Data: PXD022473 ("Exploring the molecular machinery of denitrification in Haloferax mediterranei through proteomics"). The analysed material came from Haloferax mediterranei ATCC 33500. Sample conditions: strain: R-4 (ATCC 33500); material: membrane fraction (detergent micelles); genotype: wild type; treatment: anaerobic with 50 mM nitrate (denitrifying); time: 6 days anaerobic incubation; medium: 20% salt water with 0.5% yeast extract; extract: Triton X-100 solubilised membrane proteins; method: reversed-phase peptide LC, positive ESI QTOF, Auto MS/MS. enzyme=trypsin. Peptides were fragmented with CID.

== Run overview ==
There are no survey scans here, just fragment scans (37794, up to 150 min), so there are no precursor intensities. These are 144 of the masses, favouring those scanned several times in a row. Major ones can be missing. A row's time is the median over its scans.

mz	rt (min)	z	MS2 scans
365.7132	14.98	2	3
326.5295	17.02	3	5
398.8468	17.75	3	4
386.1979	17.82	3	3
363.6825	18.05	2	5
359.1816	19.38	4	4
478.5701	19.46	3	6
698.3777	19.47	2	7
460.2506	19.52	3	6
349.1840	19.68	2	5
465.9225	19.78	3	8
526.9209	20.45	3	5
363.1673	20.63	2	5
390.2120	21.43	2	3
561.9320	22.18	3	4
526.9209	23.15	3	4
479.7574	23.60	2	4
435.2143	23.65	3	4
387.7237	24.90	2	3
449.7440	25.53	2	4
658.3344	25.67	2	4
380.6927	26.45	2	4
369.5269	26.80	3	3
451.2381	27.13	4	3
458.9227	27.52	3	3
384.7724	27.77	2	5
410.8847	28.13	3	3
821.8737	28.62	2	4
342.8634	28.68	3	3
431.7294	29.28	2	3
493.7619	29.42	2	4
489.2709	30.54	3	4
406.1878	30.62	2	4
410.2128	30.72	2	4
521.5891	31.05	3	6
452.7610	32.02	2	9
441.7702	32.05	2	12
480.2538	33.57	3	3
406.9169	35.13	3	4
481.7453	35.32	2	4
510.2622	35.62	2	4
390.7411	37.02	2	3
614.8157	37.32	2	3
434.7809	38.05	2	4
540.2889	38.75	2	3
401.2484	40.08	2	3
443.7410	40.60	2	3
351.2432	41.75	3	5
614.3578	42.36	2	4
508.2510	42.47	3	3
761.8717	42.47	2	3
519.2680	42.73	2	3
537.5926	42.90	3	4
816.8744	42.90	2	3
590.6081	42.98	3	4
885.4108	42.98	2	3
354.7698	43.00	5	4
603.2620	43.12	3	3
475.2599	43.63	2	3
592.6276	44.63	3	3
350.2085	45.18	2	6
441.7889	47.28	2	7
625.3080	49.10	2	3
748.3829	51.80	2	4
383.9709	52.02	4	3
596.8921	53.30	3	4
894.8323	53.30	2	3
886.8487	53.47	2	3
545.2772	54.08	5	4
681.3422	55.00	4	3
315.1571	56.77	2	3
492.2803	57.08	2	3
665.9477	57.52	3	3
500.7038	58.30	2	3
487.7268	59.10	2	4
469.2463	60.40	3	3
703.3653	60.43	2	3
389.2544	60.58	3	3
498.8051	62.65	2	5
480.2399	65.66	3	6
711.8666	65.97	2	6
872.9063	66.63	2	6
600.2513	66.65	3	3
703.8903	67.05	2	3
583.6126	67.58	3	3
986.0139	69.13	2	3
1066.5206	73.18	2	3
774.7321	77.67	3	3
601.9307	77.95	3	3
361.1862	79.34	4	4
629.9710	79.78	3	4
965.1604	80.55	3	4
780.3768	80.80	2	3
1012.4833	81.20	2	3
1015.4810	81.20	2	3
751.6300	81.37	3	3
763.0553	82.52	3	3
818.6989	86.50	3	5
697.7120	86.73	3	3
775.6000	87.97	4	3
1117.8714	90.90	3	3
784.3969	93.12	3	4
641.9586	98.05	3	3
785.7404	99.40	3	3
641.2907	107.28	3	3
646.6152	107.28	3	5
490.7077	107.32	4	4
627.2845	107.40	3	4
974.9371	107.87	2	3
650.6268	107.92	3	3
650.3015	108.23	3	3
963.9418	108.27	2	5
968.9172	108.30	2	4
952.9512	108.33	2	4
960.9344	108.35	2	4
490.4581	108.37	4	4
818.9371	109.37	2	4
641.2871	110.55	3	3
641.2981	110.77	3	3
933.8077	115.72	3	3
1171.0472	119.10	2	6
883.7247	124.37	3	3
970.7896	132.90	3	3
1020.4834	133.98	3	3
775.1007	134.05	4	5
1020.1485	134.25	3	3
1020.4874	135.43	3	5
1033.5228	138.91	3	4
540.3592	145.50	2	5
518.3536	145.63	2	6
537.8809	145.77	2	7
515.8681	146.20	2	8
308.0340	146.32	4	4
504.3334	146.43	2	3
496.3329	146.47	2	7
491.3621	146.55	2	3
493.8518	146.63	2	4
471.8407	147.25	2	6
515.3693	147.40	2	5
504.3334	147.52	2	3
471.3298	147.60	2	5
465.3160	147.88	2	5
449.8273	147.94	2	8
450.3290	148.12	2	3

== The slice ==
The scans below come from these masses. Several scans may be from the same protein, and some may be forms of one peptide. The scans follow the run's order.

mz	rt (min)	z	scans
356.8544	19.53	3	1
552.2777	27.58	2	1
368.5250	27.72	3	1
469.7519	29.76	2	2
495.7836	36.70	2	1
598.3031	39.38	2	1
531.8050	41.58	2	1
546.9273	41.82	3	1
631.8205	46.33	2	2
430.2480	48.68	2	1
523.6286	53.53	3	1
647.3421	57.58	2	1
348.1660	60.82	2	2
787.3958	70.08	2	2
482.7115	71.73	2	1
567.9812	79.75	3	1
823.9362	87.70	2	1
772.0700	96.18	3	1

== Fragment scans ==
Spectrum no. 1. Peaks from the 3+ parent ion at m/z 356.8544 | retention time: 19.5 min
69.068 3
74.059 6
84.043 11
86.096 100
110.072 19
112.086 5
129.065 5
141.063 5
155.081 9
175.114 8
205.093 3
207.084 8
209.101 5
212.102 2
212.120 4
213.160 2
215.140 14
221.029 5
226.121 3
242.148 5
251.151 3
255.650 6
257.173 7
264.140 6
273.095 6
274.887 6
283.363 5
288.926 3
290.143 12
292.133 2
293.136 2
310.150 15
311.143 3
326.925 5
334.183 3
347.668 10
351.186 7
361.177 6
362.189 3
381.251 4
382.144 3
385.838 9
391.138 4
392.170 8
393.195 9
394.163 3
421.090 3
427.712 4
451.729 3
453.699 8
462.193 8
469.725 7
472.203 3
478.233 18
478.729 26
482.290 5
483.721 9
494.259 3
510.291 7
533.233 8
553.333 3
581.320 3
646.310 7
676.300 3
Possible sequences:
1) ITAHIAGDDR - near certain, 98%
Ion assignments: y_2 at 290.143; y_4 at 462.193; y_5 at 533.233; y_6 at 646.310; y_8^2 at 427.712; y_9^2 at 478.233; b_2 at 215.140; b_4^2 at 212.120; y_9-17^2 at 469.725; int(AG) at 129.065; int(IAG) at 242.148; int(HI) at 251.151; int(TAH) at 310.150; imm T at 74.059; imm L/I at 86.096; imm H at 110.072; imm R-17 at 112.086

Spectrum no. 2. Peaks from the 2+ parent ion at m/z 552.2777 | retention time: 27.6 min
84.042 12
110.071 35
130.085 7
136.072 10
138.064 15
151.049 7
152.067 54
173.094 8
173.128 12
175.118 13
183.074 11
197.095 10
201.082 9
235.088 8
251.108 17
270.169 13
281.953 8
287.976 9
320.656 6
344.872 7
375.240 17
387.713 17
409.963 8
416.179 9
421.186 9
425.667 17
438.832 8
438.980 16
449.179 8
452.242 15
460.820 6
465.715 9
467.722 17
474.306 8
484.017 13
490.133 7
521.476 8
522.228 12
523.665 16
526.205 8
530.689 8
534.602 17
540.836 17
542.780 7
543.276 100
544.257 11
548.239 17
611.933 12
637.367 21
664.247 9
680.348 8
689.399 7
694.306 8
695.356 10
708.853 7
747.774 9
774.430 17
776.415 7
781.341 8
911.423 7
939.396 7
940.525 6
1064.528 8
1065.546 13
Possible sequences:
1) EAEHYVSIR - near certain, 99%
Ion assignments: y_1 at 175.118; y_3 at 375.240; y_4 at 474.306; y_5 at 637.367; y_6 at 774.430; y_6^2 at 387.713; y_7^2 at 452.242; b_2-18 at 183.074; b_4-18 at 449.179; b_8-18 at 911.423; a_2 at 173.094; prec-18^2 at 543.276; imm H at 110.071

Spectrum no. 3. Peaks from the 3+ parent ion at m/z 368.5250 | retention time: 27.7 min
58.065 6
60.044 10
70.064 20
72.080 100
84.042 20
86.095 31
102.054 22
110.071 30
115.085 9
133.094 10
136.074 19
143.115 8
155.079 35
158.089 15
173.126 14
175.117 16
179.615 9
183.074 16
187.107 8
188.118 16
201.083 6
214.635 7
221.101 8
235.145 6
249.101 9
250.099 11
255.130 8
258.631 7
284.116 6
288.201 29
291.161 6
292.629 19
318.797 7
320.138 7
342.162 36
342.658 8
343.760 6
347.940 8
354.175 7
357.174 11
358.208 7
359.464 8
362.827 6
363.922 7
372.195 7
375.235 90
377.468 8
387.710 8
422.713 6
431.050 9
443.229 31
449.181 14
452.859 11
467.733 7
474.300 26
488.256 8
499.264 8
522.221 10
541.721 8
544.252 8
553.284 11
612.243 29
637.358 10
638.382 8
Same neutral mass as scan 2, in a different charge state and at about the same time. Recurring here: scan 2's y_1, y_3, y_4, y_5 and y_6^2.
Possible sequences:
1) EAEHYVSIR - very likely, 90%
Ion assignments: y_1 at 175.117; y_2 at 288.201; y_3 at 375.235; y_3^2 at 188.118; y_4 at 474.300; y_5 at 637.358; y_6^2 at 387.710; b_2 at 201.083; y_1-17 at 158.089; y_3-17 at 358.208; y_7-18^2 at 443.229; b_2-18 at 183.074; b_4-18 at 449.181; b_5-18 at 612.243; a_1 at 102.054; int(VS) at 187.107; imm S at 60.044; imm V at 72.080; imm E-18 at 84.042; imm L/I at 86.095; imm H at 110.071; imm Y at 136.074

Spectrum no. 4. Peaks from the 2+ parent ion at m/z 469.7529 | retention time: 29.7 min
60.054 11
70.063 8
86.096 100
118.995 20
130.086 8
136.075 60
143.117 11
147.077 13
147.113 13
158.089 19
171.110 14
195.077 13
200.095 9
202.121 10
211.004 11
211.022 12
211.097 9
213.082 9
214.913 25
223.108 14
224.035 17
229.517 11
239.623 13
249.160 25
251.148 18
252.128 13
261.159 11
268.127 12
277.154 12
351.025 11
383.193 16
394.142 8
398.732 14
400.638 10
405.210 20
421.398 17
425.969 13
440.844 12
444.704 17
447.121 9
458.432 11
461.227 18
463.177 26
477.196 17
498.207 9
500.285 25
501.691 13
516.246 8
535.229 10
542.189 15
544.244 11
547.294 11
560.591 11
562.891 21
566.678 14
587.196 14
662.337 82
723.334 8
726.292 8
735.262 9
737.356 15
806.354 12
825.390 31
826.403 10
Possible sequences:
1) LYDVETAK - likely, 80%
Ion assignments: y_1 at 147.113; y_6 at 662.337; y_7 at 825.390; b_2 at 277.154; y_1-17 at 130.086; a_2 at 249.160; prec-17^2 at 461.227; imm L/I at 86.096; imm Y at 136.075

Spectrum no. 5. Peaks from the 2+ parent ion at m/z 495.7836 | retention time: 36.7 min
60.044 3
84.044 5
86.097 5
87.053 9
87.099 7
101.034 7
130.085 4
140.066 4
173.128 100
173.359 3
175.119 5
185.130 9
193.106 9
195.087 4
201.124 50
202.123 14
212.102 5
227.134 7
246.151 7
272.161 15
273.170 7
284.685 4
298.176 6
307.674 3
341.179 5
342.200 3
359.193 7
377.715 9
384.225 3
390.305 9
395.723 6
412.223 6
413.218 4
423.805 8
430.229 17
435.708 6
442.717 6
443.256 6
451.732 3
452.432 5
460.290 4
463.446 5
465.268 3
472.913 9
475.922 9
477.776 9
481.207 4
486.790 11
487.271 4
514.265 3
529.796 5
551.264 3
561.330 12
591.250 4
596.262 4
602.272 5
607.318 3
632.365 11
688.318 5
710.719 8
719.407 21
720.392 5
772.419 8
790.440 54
Possible sequences:
1) SLASATTLAR - near certain, 99%
Ion assignments: y_1 at 175.119; y_2 at 246.151; y_4 at 460.290; y_5 at 561.330; y_6 at 632.365; y_7 at 719.407; y_8 at 790.440; y_8^2 at 395.723; b_2 at 201.124; b_3 at 272.161; b_4 at 359.193; b_5 at 430.229; y_4-17 at 443.256; y_8-18 at 772.419; b_4-18 at 341.179; b_5-18 at 412.223; a_1 at 60.044; a_2 at 173.128; prec-17^2 at 487.271; int(LA) at 185.130; imm L/I at 86.097

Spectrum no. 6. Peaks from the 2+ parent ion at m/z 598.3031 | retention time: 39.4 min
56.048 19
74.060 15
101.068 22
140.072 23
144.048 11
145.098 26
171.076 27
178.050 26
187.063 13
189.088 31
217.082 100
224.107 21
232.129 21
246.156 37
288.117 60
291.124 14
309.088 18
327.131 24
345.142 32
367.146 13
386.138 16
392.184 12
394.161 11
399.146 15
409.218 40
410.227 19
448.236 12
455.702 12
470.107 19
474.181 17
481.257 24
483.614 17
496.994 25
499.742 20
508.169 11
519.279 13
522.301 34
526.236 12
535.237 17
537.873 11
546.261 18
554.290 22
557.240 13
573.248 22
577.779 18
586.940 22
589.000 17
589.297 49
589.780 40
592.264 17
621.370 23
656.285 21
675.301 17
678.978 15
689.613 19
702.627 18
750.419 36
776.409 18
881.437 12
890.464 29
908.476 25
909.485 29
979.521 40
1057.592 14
Possible sequences:
1) TDAGTEVLYAR - near certain, 99%
Ion assignments: y_2 at 246.156; y_3 at 409.218; y_4 at 522.301; y_5 at 621.370; y_6 at 750.419; y_8 at 908.476; y_9 at 979.521; b_2 at 217.082; b_3 at 288.117; b_4 at 345.142; y_8-18 at 890.464; y_9-18^2 at 481.257; b_4-18 at 327.131; b_7-18 at 656.285; a_1 at 74.060; a_2 at 189.088; prec-18^2 at 589.297; prec-17^2 at 589.780

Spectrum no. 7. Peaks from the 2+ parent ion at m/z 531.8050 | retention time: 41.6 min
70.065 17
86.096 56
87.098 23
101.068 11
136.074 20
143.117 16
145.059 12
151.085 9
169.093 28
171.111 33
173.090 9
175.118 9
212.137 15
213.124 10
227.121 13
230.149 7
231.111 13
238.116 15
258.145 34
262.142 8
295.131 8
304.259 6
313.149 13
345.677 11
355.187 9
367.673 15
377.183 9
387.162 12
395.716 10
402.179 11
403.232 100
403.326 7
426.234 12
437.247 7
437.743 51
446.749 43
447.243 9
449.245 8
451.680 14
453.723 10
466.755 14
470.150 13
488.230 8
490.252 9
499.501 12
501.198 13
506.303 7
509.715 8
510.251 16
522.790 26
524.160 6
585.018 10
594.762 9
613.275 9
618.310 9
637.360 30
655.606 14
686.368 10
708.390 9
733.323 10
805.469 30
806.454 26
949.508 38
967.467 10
Possible sequences:
1) IGSPATVVYR - near certain, 99%
Ion assignments: y_1 at 175.118; y_3 at 437.247; y_5 at 637.360; y_7 at 805.469; y_7^2 at 403.232; y_8^2 at 446.749; y_9 at 949.508; b_2 at 171.111; b_3 at 258.145; b_5 at 426.234; y_8-18^2 at 437.743; y_9-17^2 at 466.755; a_2 at 143.117; a_3 at 230.149; prec-18^2 at 522.790; int(GS) at 145.059; int(GSPA) at 313.149; imm P at 70.065; imm L/I at 86.096; imm Y at 136.074

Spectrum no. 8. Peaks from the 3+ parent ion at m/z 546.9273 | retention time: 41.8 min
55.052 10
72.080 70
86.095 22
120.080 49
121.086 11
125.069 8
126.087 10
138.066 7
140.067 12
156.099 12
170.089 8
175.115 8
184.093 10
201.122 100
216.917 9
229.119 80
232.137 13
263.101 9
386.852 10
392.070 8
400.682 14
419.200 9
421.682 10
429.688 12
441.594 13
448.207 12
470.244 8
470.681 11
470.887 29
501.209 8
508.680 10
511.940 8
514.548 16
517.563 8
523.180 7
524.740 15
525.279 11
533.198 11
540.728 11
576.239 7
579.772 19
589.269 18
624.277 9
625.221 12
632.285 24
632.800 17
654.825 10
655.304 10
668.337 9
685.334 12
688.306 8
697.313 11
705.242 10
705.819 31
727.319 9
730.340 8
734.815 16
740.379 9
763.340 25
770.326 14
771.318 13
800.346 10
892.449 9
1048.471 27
Possible sequences:
1) VEFSQTFDNTGTHR - near certain, 99%
Ion assignments: y_1 at 175.115; y_4 at 470.244; y_6 at 685.334; y_7^2 at 400.682; y_9 at 1048.471; y_9^2 at 524.740; y_11^2 at 632.285; y_12^2 at 705.819; b_2 at 229.119; a_2 at 201.122; int(FD) at 263.101; imm V at 72.080; imm F at 120.080

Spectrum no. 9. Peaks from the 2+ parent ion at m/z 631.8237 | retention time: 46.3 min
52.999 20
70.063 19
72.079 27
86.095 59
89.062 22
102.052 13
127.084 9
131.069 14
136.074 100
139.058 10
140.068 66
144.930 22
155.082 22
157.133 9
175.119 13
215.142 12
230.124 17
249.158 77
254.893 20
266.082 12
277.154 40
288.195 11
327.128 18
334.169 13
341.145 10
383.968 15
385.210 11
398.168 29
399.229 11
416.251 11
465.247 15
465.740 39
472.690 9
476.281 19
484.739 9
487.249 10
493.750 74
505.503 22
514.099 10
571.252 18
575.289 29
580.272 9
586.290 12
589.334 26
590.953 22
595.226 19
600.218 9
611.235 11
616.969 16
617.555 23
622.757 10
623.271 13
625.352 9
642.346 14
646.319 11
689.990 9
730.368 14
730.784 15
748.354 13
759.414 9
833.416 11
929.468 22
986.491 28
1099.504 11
Possible sequences:
1) LYGPGDATEIAR - very likely, 90%
Ion assignments: y_1 at 175.119; y_5 at 589.334; y_9 at 929.468; y_9^2 at 465.247; y_10 at 986.491; y_10^2 at 493.750; y_11^2 at 575.289; b_2 at 277.154; y_6-18 at 642.346; y_10-18^2 at 484.739; a_2 at 249.158; int(PGDA) at 341.145; imm P at 70.063; imm L/I at 86.095; imm Y at 136.074

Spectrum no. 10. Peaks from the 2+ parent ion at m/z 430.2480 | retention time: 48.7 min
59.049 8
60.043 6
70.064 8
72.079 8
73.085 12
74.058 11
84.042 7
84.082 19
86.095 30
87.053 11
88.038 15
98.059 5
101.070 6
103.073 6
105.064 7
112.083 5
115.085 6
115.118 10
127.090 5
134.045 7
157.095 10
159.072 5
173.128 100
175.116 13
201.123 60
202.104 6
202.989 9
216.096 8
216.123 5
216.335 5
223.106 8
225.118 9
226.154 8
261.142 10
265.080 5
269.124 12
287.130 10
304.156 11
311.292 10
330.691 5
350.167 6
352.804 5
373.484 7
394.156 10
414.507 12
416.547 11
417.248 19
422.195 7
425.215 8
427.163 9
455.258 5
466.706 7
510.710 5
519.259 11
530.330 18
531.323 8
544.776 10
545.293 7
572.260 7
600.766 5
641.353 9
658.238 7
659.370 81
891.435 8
Possible sequences:
1) SIELLER - very likely, 95%
Ion assignments: y_1 at 175.116; y_2 at 304.156; y_3 at 417.248; y_4 at 530.330; y_5 at 659.370; b_2 at 201.123; y_2-17 at 287.130; y_5-18 at 641.353; a_1 at 60.043; a_2 at 173.128; imm L/I at 86.095

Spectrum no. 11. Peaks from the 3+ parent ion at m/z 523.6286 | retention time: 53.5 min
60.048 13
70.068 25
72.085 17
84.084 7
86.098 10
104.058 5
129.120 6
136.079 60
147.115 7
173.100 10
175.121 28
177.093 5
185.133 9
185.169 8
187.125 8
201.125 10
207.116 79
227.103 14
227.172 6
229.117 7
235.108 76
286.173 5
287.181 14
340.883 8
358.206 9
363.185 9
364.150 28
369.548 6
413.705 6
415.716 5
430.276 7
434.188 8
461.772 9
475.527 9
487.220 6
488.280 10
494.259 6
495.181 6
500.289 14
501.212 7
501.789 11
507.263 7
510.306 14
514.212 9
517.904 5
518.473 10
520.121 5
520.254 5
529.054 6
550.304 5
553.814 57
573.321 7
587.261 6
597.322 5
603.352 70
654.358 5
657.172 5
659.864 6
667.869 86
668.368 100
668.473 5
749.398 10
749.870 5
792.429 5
Possible sequences:
1) AYEVSPLRPLGPNR - very likely, 90%
Ion assignments: y_1 at 175.121; y_8^2 at 461.772; y_9^2 at 510.306; y_10^2 at 553.814; y_11^2 at 603.352; y_12^2 at 667.869; y_13^2 at 749.398; b_2 at 235.108; b_3 at 364.150; b_9^2 at 507.263; y_7-17 at 792.429; y_9-17^2 at 501.789; a_2 at 207.116; int(EV) at 229.117; imm L/I at 86.098; y_12^2 isotope at 668.368

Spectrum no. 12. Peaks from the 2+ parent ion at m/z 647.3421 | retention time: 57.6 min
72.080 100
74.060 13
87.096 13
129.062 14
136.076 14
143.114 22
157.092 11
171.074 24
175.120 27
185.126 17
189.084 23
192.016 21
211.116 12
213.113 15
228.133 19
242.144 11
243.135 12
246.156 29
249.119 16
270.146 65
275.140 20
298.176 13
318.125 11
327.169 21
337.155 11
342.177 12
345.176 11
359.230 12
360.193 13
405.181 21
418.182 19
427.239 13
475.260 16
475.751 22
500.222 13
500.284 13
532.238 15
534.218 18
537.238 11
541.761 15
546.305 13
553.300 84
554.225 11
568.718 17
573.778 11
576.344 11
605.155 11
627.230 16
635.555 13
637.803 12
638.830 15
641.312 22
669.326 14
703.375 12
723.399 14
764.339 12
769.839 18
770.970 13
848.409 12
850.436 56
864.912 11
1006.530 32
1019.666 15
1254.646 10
Possible sequences:
1) TSVGVENTFLAR - near certain, 99%
Ion assignments: y_1 at 175.120; y_2 at 246.156; y_7 at 850.436; y_8^2 at 475.260; y_9 at 1006.530; y_10^2 at 553.300; b_2 at 189.084; b_4 at 345.176; y_6-18 at 703.375; b_2-18 at 171.074; b_3-18 at 270.146; b_4-18 at 327.169; b_7-18 at 669.326; a_1 at 74.060; prec-17^2 at 638.830; int(LA) at 185.126; imm V at 72.080

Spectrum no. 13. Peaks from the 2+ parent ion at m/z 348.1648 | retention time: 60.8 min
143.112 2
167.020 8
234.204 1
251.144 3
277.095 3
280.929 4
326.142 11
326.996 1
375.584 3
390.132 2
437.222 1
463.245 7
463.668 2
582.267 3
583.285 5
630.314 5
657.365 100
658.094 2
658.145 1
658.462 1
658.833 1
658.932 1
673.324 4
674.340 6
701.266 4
Possible sequences: none found

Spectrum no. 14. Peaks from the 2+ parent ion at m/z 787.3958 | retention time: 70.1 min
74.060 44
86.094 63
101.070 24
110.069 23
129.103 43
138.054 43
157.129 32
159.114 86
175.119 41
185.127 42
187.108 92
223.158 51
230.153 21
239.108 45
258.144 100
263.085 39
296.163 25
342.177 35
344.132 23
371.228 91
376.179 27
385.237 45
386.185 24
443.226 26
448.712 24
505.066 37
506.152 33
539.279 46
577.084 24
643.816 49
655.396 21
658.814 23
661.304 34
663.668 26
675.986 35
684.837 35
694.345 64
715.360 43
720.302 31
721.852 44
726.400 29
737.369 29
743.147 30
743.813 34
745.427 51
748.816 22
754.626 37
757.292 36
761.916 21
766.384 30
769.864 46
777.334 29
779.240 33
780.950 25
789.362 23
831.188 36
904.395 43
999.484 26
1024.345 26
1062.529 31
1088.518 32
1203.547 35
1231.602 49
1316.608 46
Possible sequences:
1) SVALDALDQLGDDNK - near certain, 99%
Ion assignments: y_3 at 376.179; y_6 at 661.304; y_7 at 789.362; y_8 at 904.395; y_10 at 1088.518; y_11 at 1203.547; y_12 at 1316.608; y_12^2 at 658.814; y_13^2 at 694.345; b_2 at 187.108; b_3 at 258.144; b_4 at 371.228; y_1-18 at 129.103; y_7-18^2 at 386.185; y_9-18 at 999.484; b_6-18 at 539.279; a_2 at 159.114; a_3 at 230.153; imm L/I at 86.094; imm Q at 101.070

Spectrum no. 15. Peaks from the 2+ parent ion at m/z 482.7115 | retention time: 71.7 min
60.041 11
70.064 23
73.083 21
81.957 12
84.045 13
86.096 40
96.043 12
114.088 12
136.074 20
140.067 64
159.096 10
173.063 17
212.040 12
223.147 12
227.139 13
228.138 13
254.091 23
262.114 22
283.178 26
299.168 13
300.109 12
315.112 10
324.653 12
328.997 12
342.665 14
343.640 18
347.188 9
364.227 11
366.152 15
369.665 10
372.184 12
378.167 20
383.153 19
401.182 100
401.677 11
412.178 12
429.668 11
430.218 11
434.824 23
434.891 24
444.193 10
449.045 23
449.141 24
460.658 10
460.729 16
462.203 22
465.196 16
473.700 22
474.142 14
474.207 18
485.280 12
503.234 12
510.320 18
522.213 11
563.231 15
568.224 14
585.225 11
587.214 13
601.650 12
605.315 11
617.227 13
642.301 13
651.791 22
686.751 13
Possible sequences: no peptide assigned

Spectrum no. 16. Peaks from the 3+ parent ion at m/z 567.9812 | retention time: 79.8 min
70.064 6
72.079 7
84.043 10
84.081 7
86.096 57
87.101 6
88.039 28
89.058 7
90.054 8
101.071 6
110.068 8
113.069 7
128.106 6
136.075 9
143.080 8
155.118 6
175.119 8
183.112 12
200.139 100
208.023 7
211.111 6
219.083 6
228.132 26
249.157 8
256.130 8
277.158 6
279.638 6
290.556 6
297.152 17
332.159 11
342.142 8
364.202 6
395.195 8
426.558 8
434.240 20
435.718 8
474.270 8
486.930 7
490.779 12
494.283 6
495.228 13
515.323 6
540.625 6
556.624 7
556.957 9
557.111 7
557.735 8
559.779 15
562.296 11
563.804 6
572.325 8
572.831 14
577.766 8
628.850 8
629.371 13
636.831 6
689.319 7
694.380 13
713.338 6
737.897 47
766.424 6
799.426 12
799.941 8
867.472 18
Possible sequences:
1) NLSMLYITHNLGVAR - very likely, 90%
Ion assignments: y_1 at 175.119; y_5 at 515.323; y_6 at 629.371; y_7 at 766.424; y_8 at 867.472; y_8^2 at 434.240; y_9^2 at 490.779; y_10^2 at 572.325; y_11^2 at 628.850; y_12^2 at 694.380; y_13^2 at 737.897; b_2 at 228.132; y_10-17^2 at 563.804; b_2-17 at 211.111; b_3-18 at 297.152; a_2 at 200.139; prec-17^3 at 562.296; int(LSM) at 332.159; imm V at 72.079; imm L/I at 86.096; imm H at 110.068; imm Y at 136.075; imm L/I isotope at 87.101

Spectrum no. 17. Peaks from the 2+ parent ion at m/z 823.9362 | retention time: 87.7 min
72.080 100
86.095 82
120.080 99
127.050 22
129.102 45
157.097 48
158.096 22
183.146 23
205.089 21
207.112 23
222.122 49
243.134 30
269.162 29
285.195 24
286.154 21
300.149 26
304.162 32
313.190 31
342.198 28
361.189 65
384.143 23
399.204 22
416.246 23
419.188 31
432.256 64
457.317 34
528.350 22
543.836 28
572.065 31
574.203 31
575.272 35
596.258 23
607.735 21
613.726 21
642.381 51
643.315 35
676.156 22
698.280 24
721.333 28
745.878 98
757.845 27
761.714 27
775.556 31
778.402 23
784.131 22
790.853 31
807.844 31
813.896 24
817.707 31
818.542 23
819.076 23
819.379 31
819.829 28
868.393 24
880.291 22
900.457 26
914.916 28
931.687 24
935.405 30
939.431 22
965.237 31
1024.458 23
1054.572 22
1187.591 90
Possible sequences:
1) GVFGVDGEMIDAPLVK - very likely, 90%
Ion assignments: y_6 at 642.381; y_11 at 1187.591; y_14^2 at 745.878; b_2 at 157.097; b_3 at 304.162; b_4 at 361.189; b_6 at 575.272; y_10-18 at 1054.572; b_3-18 at 286.154; a_2 at 129.102; int(FGVD) at 419.188; imm V at 72.080; imm L/I at 86.095; imm F at 120.080

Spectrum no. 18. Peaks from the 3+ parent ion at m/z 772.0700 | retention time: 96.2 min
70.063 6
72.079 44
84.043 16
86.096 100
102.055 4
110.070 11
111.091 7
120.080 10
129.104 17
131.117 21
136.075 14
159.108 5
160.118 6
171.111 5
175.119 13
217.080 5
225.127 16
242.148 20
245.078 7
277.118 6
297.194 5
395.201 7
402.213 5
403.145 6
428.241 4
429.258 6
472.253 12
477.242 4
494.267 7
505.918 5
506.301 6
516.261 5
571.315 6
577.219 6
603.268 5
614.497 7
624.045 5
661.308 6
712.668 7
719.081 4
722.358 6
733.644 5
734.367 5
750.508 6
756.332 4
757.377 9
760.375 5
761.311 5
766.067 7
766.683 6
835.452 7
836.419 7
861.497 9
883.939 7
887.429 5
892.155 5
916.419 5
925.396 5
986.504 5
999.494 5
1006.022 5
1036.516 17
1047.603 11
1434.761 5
Possible sequences:
1) KAPEAGADVLVFDLEDAVAPER isolated at M+2 - toss-up, 50%
2) IQTDADVHGDTISVNLQALFR isolated at M+1 - long shot, 25%
Ion assignments under the best match: y_1 at 175.119; y_4 at 472.253; y_5 at 571.315; y_7 at 757.377; y_9 at 999.494; b_3 at 297.194; b_8-18 at 722.358; int(AVA) at 242.148; imm P at 70.063; imm V at 72.079; imm E-18 at 84.043; imm L/I at 86.096; imm E at 102.055; imm F at 120.080

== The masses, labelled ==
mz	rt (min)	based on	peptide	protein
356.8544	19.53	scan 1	ITAHIAGDDR	Magnesium chelatase (I3R421)
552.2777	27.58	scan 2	EAEHYVSIR	Magnesium chelatase (I3R421)
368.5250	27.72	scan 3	EAEHYVSIR	Magnesium chelatase (I3R421)
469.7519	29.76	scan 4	LYDVETAK (uncertain)	Magnesium chelatase (I3R421), if the peptide is right
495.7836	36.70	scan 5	SLASATTLAR	Magnesium chelatase (I3R421)
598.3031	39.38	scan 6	TDAGTEVLYAR	citE
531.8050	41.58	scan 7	IGSPATVVYR	Magnesium chelatase (I3R421)
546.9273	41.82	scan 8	VEFSQTFDNTGTHR	Magnesium chelatase (I3R421)
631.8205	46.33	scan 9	LYGPGDATEIAR	Magnesium chelatase (I3R421)
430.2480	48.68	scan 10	SIELLER	dppD
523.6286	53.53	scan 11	AYEVSPLRPLGPNR	Magnesium chelatase (I3R421)
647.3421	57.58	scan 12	TSVGVENTFLAR	Magnesium chelatase (I3R421)
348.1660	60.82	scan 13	unknown	-
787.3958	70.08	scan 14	SVALDALDQLGDDNK	Magnesium chelatase (I3R421)
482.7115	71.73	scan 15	unknown	-
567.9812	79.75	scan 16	NLSMLYITHNLGVAR	dppD
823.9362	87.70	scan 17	GVFGVDGEMIDAPLVK	citE
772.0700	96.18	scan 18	KAPEAGADVLVFDLEDAVAPER isolated at M+2 (uncertain)	citE, if the peptide is right

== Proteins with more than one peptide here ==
- Scans 1, 2, 3, 5, 7, 8, 9, 11, 12 and 14: 9 peptides of Magnesium chelatase (HFX_1268, I3R421). These scans cover residues 165-174, 189-197, 202-213, 247-270, 407-421, 431-444, 661-670 and 738-749 of its 800 residues. Scan 4 may belong here too.
- Scans 6 and 17: 2 peptides of Citryl-CoA lyase (citE, I3R4R4). These scans cover residues 157-167 and 251-266 of its 279 residues. Scan 18 may belong here too.
- Scans 10 and 16: 2 peptides of Nickel import system ATP-binding protein NikD (dppD, I3R9X0). These scans cover residues 149-155 and 222-236 of its 383 residues.